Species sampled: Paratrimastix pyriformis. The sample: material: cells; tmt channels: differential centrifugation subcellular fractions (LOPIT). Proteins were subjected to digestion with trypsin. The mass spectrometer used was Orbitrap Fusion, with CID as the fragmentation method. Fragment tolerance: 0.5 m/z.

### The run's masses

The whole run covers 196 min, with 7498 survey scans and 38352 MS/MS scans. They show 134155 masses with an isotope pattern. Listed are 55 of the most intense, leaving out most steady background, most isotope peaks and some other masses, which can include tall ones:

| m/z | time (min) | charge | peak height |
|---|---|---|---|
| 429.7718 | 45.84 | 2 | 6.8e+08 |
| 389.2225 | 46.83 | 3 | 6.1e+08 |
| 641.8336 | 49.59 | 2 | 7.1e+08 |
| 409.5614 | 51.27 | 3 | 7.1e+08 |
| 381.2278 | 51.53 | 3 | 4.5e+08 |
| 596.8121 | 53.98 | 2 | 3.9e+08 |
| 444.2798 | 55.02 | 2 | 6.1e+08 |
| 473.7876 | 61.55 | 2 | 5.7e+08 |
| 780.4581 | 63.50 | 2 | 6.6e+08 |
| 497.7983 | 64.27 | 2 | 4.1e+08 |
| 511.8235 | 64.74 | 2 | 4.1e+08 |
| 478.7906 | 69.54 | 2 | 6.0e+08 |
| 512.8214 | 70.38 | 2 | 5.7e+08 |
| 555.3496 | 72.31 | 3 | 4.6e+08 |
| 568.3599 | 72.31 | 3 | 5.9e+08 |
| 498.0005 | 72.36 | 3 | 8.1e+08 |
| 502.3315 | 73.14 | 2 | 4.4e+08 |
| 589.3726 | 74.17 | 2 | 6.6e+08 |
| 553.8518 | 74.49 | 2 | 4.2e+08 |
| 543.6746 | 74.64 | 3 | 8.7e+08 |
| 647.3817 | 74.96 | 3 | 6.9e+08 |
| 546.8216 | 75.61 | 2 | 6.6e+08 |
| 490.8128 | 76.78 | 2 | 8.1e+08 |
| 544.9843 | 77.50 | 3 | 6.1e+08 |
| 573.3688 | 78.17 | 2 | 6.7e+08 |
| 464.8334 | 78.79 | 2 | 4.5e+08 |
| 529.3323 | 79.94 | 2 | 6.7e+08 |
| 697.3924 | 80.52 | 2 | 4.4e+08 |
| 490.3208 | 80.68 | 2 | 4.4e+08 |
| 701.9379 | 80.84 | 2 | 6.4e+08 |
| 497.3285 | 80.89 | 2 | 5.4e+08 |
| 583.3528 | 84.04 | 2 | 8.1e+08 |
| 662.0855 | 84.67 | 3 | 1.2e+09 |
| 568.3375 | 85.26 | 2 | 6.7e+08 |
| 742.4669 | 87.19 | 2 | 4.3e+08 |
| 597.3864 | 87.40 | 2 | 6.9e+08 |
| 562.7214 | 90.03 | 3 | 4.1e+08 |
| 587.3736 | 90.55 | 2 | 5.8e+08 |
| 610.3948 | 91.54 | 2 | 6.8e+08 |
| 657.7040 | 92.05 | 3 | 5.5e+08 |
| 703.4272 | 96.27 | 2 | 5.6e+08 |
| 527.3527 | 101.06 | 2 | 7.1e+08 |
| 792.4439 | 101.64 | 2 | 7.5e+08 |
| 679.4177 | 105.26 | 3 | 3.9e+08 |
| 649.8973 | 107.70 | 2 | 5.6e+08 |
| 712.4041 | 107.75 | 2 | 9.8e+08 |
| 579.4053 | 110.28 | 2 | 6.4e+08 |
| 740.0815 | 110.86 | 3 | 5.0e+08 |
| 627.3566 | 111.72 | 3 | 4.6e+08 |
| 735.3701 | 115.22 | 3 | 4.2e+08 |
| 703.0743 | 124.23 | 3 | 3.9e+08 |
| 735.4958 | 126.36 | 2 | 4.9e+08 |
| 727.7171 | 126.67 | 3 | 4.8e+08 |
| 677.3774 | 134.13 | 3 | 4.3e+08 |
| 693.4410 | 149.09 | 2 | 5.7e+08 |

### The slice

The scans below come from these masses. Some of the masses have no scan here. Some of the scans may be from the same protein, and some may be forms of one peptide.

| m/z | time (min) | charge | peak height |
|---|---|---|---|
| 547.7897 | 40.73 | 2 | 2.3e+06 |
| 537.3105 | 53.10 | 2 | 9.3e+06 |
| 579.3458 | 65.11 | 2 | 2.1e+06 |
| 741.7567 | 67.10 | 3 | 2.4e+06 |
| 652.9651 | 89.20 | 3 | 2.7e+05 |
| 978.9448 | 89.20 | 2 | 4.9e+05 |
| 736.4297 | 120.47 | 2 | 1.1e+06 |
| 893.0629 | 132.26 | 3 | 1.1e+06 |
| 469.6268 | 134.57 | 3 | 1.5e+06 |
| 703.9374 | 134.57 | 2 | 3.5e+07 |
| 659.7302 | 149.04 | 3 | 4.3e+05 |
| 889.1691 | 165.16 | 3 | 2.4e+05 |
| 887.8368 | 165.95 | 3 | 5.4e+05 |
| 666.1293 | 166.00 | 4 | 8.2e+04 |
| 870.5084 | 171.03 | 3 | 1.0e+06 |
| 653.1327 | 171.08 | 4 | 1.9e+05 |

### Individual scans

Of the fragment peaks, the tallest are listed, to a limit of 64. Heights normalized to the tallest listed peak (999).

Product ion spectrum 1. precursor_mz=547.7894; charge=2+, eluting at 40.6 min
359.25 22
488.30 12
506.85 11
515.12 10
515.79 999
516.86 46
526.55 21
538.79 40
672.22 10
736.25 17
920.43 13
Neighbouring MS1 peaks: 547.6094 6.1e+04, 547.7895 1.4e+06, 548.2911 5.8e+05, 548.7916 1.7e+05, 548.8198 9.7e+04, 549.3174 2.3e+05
Peaks accounted for:
359.25 y3 +IAR
736.25 b4
920.43 b6 +IA
538.79 precursor-H2O²⁺
Interpretation: [TMT6plex]-TM[Oxidation]EEIAR (prob. 90%)

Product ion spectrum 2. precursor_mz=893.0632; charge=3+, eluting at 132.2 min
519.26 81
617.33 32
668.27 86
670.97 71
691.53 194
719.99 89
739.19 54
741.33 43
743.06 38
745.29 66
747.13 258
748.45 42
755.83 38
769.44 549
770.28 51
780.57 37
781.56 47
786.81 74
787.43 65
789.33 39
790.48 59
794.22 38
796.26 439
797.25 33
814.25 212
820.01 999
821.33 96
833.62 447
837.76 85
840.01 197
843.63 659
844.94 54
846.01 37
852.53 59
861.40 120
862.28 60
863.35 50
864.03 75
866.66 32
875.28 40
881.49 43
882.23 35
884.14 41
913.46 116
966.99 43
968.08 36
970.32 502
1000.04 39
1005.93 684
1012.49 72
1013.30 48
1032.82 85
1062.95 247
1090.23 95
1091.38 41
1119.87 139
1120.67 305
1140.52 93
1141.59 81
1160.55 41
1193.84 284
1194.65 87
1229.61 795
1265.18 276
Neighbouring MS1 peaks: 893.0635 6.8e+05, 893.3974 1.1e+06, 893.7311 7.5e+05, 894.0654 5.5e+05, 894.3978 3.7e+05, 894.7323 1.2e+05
Peaks accounted for:
668.27 y6
739.19 y7 +A
852.53 y8 +L
1012.49 y9 +C[Carbamidomethyl]
1140.52 y10 +Q
966.99 y17²⁺
519.26 b2 +[TMT6plex]-EC[Carbamidomethyl]
745.29 b4 +PE
691.53 b9²⁺
719.99 b10²⁺ +G
769.44 b11²⁺ +V
833.62 b12²⁺ +Q
913.46 b13²⁺ +C[Carbamidomethyl]
970.32 b14²⁺ +L
1005.93 b15²⁺ +A
1062.95 b16²⁺ +N
1119.87 b17²⁺ +D
1193.84 b18²⁺ +F
1013.30 y9 M+1
1141.59 y10 M+1
Interpretation: [TMT6plex]-EC[Carbamidomethyl]PEPC[Carbamidomethyl]HIEGVQC[Carbamidomethyl]LANDFAAM (prob. 99%)

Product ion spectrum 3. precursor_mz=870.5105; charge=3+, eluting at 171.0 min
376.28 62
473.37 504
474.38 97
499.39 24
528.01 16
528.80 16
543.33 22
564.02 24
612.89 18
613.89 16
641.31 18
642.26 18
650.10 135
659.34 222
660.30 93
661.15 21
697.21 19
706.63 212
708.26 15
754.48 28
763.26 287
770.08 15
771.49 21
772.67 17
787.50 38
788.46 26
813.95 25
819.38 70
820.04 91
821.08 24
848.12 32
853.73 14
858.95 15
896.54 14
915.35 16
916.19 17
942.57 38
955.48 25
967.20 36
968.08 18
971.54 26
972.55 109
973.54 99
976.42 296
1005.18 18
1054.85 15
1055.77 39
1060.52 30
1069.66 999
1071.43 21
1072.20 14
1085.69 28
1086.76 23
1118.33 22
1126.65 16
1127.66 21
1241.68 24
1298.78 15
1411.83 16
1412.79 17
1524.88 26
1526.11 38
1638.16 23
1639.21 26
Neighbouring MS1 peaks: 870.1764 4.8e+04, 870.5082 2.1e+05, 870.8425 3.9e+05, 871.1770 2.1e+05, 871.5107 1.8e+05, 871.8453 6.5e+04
Peaks accounted for:
376.28 y1 +K[TMT6plex]
473.37 y2 +P
659.34 y3 +W
787.50 y4 +Q
972.55 y6 +GQ
1085.69 y7 +L
543.33 y7²⁺
499.39 b3 +[TMT6plex]-GVI
942.57 b8
1055.77 b9 +L
1126.65 b10 +A
564.02 b10²⁺
1241.68 b11 +D
1298.78 b12 +G
650.10 b12²⁺
1411.83 b13 +L
706.63 b13²⁺
1524.88 b14 +L
763.26 b14²⁺
1638.16 b15 +L
848.12 b16²⁺ +G
976.42 b18²⁺ +QQ
967.20 b18-H2O²⁺
474.38 y2 M+1
660.30 y3 M+1
1086.76 y7 M+1
1412.79 b13 M+1
1639.21 b15 M+1
Interpretation: [TMT6plex]-GVIN[Deamidated]SAGLLADGLLLGQQWPK[TMT6plex] (prob. 90%)

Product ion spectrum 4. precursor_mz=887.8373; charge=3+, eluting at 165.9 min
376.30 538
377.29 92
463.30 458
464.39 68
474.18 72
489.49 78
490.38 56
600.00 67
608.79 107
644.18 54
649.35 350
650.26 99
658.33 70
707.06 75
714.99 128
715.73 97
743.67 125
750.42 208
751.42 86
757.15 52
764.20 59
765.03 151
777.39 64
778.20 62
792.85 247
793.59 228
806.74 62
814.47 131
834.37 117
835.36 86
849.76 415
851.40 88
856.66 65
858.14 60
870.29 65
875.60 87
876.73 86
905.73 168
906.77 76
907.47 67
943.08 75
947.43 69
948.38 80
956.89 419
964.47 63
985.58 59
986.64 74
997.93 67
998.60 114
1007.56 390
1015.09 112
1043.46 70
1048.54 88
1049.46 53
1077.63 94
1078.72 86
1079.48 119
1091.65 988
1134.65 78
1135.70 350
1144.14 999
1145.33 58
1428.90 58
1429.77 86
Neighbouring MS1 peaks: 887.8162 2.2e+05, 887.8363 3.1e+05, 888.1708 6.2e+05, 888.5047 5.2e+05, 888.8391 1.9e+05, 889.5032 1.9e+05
Peaks accounted for:
376.30 y1 +K[TMT6plex]
463.30 y2 +S
649.35 y3 +W
750.42 y4 +T
964.47 y6 +DV
1077.63 y7 +I
858.14 y14²⁺
1048.54 b8
608.79 b10²⁺ +PA
658.33 b11²⁺ +V
1428.90 b12 +I
743.67 b13²⁺ +G
792.85 b14²⁺ +V
849.76 b15²⁺ +I
956.89 b17²⁺ +DV
1007.56 b18²⁺ +T
600.00 b10-H2O²⁺
1134.65 b20-H2O²⁺
377.29 y1 M+1
464.39 y2 M+1
650.26 y3 M+1
751.42 y4 M+1
1049.46 b8 M+1
Interpretation: [TMT6plex]-LSLADAM[Oxidation]TPAVIGVIDVTWSK[TMT6plex] (prob. 99%)

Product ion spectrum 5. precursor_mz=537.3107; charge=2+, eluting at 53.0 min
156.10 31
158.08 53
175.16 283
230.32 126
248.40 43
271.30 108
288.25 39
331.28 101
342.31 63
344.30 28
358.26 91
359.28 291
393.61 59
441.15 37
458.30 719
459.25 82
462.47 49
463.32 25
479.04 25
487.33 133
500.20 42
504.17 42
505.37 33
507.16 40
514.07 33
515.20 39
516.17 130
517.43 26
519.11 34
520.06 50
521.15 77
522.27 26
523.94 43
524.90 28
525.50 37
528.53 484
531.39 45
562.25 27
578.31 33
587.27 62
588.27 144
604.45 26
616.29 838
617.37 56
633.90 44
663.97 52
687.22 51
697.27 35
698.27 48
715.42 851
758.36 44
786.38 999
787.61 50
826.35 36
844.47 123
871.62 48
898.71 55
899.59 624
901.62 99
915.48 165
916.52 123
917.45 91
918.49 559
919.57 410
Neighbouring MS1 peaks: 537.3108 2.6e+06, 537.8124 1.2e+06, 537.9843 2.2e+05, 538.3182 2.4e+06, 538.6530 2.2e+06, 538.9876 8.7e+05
Peaks accounted for:
175.16 y1 +R
288.25 y2 +L
458.30 y4 +VA
715.42 y6 +QE
358.26 y6²⁺
487.33 b2 +[TMT6plex]-EQ
616.29 b3 +E
786.38 b5 +VA
899.59 b6 +L
158.08 y1-NH3
271.30 y2-NH3
342.31 y3-NH3
331.28 a1
588.27 a3
359.28 y3 or b1
528.53 precursor-H2O²⁺
617.37 b3 M+1
Interpretation: [TMT6plex]-EQEVALR (prob. 99%)

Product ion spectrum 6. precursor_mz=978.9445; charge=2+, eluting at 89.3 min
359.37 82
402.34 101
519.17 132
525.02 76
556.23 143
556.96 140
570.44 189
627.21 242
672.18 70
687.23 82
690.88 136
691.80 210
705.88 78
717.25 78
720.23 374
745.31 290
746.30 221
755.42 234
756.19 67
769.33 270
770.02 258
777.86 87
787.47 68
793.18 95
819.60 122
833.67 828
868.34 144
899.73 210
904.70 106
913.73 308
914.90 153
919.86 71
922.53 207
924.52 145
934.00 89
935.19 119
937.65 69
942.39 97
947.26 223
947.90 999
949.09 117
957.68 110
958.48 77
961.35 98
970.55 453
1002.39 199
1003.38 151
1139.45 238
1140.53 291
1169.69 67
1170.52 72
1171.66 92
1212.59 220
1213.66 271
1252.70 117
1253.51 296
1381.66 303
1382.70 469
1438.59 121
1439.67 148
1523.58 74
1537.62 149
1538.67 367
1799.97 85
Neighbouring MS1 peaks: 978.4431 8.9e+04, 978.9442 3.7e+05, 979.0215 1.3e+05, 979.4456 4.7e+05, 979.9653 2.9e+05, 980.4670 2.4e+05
Relative to scan 2, this peptide measures about 720.29 Da lighter. Shared peaks include scan 2's b4, b11²⁺, b12²⁺ and b13²⁺.
Peaks accounted for:
1212.59 y10
745.31 b4
1002.39 b6 +PC[Carbamidomethyl]
1139.45 b7 +H
570.44 b7²⁺
1381.66 b9 +IE
1537.62 b11 +GV
769.33 b11²⁺
833.67 b12²⁺ +Q
913.73 b13²⁺ +C[Carbamidomethyl]
687.23 y6-H2O
717.25 a4
519.17 y4 or b2
720.23 y12²⁺ or b10²⁺
1438.59 y12 or b10
1003.38 b6 M+1
Interpretation: [TMT6plex]-EC[Carbamidomethyl]PEPC[Carbamidomethyl]HIEGVQC[Carbamidomethyl]L (prob. 99%)

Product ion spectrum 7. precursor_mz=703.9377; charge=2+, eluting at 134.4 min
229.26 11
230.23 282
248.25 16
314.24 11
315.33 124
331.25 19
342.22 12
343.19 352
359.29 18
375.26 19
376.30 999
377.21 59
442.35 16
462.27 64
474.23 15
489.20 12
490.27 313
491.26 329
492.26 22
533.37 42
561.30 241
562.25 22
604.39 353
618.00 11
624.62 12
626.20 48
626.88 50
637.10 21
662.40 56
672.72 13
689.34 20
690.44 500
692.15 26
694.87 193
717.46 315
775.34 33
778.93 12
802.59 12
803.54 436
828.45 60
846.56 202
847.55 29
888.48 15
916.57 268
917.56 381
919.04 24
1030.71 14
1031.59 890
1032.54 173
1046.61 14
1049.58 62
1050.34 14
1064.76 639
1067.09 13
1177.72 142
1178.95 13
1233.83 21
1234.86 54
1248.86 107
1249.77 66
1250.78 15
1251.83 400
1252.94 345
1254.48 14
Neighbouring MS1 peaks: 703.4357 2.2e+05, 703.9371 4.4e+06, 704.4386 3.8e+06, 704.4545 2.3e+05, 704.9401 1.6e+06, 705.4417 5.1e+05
Peaks accounted for:
376.30 y1 +K[TMT6plex]
491.26 y2 +D
604.39 y3 +I
717.46 y4 +L
846.56 y5 +E
917.56 y6 +A
1064.76 y7 +F
343.19 b1 +[TMT6plex]-L
490.27 b2 +F
561.30 b3 +A
690.44 b4 +E
803.54 b5 +L
916.57 b6 +I
1031.59 b7 +D
828.45 y5-H2O
315.33 a1
462.27 a2
533.37 a3
662.40 a4
694.87 precursor-H2O²⁺
377.21 y1 M+1
492.26 y2 M+1
562.25 b3 M+1
847.55 y5 M+1
1032.54 b7 M+1
Interpretation: [TMT6plex]-LFAELIDK[TMT6plex] (prob. 99%)

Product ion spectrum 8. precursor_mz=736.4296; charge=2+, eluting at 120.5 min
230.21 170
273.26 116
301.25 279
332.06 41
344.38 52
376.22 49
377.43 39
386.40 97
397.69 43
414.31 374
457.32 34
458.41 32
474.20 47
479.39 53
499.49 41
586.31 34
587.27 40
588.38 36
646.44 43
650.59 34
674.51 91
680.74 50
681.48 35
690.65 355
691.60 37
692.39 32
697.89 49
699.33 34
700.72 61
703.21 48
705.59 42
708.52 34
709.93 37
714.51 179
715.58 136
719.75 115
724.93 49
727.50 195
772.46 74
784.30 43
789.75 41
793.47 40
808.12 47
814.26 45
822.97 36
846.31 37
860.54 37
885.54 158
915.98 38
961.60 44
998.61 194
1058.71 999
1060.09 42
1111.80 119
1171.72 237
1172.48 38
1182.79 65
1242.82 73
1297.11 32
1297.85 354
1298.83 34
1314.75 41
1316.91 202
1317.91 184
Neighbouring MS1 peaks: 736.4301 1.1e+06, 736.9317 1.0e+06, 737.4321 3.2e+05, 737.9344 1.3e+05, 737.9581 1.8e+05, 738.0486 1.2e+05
Peaks accounted for:
474.20 y4
860.54 y7 +C[Carbamidomethyl]LL
961.60 y8 +T
1058.71 y9 +P
1171.72 y10 +L
301.25 b1 +[TMT6plex]-A
414.31 b2 +L
772.46 b5 +PTC[Carbamidomethyl]
885.54 b6 +L
998.61 b7 +L
1111.80 b8 +L
1182.79 b9 +A
1297.85 b10 +D
457.32 y4-NH3
273.26 a1
386.40 a2
727.50 precursor-H2O²⁺
1298.83 b10 M+1
Interpretation: [TMT6plex]-ALPTC[Carbamidomethyl]LLLADR (prob. 99%)

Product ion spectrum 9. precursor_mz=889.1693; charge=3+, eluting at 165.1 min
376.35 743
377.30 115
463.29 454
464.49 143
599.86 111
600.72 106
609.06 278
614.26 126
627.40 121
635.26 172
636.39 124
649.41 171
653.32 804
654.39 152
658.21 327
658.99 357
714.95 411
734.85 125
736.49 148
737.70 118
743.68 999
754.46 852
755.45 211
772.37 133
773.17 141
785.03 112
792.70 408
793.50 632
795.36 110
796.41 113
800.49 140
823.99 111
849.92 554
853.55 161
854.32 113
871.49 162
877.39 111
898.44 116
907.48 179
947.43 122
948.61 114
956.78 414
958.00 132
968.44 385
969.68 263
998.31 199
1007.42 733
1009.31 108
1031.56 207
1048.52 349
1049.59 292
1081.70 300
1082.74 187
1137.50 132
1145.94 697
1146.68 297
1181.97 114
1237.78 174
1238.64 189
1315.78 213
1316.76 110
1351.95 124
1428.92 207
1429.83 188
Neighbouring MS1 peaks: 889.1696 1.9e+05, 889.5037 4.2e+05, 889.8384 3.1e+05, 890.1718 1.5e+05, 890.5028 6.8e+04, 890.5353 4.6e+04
Compared with scan 4, this peptide measures about 4.00 Da heavier. Recurring here: that scan's b12, b13²⁺, b14²⁺, b15²⁺, b17²⁺, b18²⁺, y1 and y2. Shifted by that mass: that scan's y3 to 653.32, y4 to 754.46, y6 to 968.44, y7 to 1081.70.
Peaks accounted for:
376.35 y1 +K[TMT6plex]
463.29 y2 +S
653.32 y3 +W[Trp->Kynurenin]
754.46 y4 +T
853.55 y5 +V
968.44 y6 +D
1081.70 y7 +I
1237.78 y9 +GV
614.26 b4
800.49 b6 +DA
947.43 b7 +M[Oxidation]
1048.52 b8 +T
609.06 b10²⁺ +PA
1315.78 b11 +V
658.21 b11²⁺
1428.92 b12 +I
714.95 b12²⁺
743.68 b13²⁺ +G
792.70 b14²⁺ +V
849.92 b15²⁺ +I
907.48 b16²⁺ +D
956.78 b17²⁺ +V
1007.42 b18²⁺ +T
1145.94 b20²⁺ +W[Trp->Kynurenin]S
736.49 y4-H2O
599.86 b10-H2O²⁺
649.41 b11-H2O²⁺
998.31 b18-H2O²⁺
377.30 y1 M+1
464.49 y2 M+1
654.39 y3 M+1
755.45 y4 M+1
1049.59 b8 M+1
1082.74 y7 M+1
1316.76 b11 M+1
1429.83 b12 M+1
Interpretation: [TMT6plex]-LSLADAM[Oxidation]TPAVIGVIDVTW[Trp->Kynurenin]SK[TMT6plex] (prob. 90%)

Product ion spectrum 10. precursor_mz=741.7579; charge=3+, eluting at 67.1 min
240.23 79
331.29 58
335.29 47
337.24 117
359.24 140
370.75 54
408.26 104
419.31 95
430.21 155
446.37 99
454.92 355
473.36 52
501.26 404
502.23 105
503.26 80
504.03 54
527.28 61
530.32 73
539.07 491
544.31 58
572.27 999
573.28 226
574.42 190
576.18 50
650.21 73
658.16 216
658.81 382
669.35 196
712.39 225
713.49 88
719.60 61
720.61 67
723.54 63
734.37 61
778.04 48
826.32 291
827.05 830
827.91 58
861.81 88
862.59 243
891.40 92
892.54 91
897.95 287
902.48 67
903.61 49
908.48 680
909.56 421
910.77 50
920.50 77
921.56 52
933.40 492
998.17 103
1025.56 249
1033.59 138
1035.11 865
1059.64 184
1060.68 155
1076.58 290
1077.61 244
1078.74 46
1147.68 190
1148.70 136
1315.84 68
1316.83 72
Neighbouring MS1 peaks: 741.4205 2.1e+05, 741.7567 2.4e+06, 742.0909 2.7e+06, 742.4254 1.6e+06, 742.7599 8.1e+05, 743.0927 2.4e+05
Peaks accounted for:
331.29 y2 +RR
527.28 y4 +PV
539.07 y11²⁺
826.32 y18²⁺
861.81 y19²⁺ +A
933.40 y21²⁺ +AA
359.24 b1 +[TMT6plex]-E
501.26 b3 +AA
572.27 b4 +A
419.31 b7²⁺ +PAP
1025.56 b21²⁺
473.36 a3
544.31 a4
712.39 a6
430.21 y3 or b2
454.92 y9²⁺ or b8²⁺
658.16 y14²⁺ or b13²⁺
669.35 y6 or b5
891.40 y9-NH3 or b8-NH3
897.95 y20²⁺ or b19²⁺
908.48 y9 or b8
1076.58 b10 or y11
1147.68 y12 or b11
502.23 b3 M+1
573.28 b4 M+1
Interpretation: [TMT6plex]-EAAAPAPAPAAPAPAAAAPVRR (prob. 99%)

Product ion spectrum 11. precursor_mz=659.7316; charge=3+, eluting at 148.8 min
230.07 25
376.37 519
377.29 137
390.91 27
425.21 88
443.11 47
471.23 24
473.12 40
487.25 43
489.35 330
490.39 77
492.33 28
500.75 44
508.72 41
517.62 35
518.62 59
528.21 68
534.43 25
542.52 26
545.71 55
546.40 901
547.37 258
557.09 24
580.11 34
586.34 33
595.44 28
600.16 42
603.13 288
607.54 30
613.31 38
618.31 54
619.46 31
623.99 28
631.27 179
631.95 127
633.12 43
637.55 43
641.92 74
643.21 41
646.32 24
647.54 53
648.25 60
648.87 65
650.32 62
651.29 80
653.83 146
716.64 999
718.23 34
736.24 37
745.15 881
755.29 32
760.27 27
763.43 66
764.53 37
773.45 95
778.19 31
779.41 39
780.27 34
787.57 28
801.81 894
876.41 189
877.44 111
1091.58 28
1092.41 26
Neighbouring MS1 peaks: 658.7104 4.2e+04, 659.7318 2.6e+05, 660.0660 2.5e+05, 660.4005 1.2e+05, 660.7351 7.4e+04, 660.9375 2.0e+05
Peaks accounted for:
376.37 y1 +K[TMT6plex]
489.35 y2 +L
546.40 y3 +G
773.45 y6 +GGL
487.25 b3 +[TMT6plex]-DAA
650.32 b4 +Y
763.43 b5 +L
876.41 b6 +I
1091.58 b9 +TGG
603.13 b10²⁺ +L
631.27 b11²⁺ +G
716.64 b13²⁺ +GL
745.15 b14²⁺ +G
801.81 b15²⁺ +L
651.29 b12-H2O²⁺ or b12-NH3²⁺
653.83 precursor-H2O³⁺
377.29 y1 M+1
490.39 y2 M+1
547.37 y3 M+1
764.53 b5 M+1
877.44 b6 M+1
Interpretation: [TMT6plex]-DAAYLITGGLGGLGLK[TMT6plex] (prob. 99%)

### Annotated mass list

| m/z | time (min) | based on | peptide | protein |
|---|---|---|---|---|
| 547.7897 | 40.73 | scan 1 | [TMT6plex]-TM[Oxidation]EEIAR | Narbonolide/10-deoxymethynolide synthase PikA1 (A0ABQ8U9J5) |
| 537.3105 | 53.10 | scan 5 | [TMT6plex]-EQEVALR | Narbonolide/10-deoxymethynolide synthase PikA1 (A0ABQ8U9J5) |
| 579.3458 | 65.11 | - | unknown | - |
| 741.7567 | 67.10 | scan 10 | [TMT6plex]-EAAAPAPAPAAPAPAAAAPVRR | Narbonolide/10-deoxymethynolide synthase PikA1 (A0ABQ8U9J5) |
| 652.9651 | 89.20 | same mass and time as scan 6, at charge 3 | [TMT6plex]-EC[Carbamidomethyl]PEPC[Carbamidomethyl]HIEGVQC[Carbamidomethyl]L | Narbonolide/10-deoxymethynolide synthase PikA1 (A0ABQ8U9J5) |
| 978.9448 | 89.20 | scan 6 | [TMT6plex]-EC[Carbamidomethyl]PEPC[Carbamidomethyl]HIEGVQC[Carbamidomethyl]L | Narbonolide/10-deoxymethynolide synthase PikA1 (A0ABQ8U9J5) |
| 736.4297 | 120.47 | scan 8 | [TMT6plex]-ALPTC[Carbamidomethyl]LLLADR | Narbonolide/10-deoxymethynolide synthase PikA1 (A0ABQ8U9J5) |
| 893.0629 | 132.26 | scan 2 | [TMT6plex]-EC[Carbamidomethyl]PEPC[Carbamidomethyl]HIEGVQC[Carbamidomethyl]LANDFAAM | Narbonolide/10-deoxymethynolide synthase PikA1 (A0ABQ8U9J5) |
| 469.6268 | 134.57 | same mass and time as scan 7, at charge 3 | [TMT6plex]-LFAELIDK[TMT6plex] | Narbonolide/10-deoxymethynolide synthase PikA1 (A0ABQ8U9J5) |
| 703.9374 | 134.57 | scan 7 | [TMT6plex]-LFAELIDK[TMT6plex] | Narbonolide/10-deoxymethynolide synthase PikA1 (A0ABQ8U9J5) |
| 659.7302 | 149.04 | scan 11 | [TMT6plex]-DAAYLITGGLGGLGLK[TMT6plex] | Narbonolide/10-deoxymethynolide synthase PikA1 (A0ABQ8U9J5) |
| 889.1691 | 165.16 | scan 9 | [TMT6plex]-LSLADAM[Oxidation]TPAVIGVIDVTW[Trp->Kynurenin]SK[TMT6plex] | Narbonolide/10-deoxymethynolide synthase PikA1 (A0ABQ8U9J5) |
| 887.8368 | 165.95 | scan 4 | [TMT6plex]-LSLADAM[Oxidation]TPAVIGVIDVTWSK[TMT6plex] | Narbonolide/10-deoxymethynolide synthase PikA1 (A0ABQ8U9J5) |
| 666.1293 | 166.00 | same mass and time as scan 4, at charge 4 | [TMT6plex]-LSLADAM[Oxidation]TPAVIGVIDVTWSK[TMT6plex] | Narbonolide/10-deoxymethynolide synthase PikA1 (A0ABQ8U9J5) |
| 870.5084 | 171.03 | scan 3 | [TMT6plex]-GVIN[Deamidated]SAGLLADGLLLGQQWPK[TMT6plex] | Narbonolide/10-deoxymethynolide synthase PikA1 (A0ABQ8U9J5) |
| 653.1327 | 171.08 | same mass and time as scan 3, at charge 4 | [TMT6plex]-GVIN[Deamidated]SAGLLADGLLLGQQWPK[TMT6plex] | Narbonolide/10-deoxymethynolide synthase PikA1 (A0ABQ8U9J5) |

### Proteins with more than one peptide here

- Scans 1, 2, 3, 4, 5, 6, 7, 8, 9, 10 and 11: 10 peptides of Narbonolide/10-deoxymethynolide synthase PikA1 (PAPYR_8948, A0ABQ8U9J5). These scans cover residues 4510-4520, 4568-4575, 4708-4714, 4745-4760, 4788-4815, 4828-4848, 4960-4980 and 5003-5024 of its 17079 residues.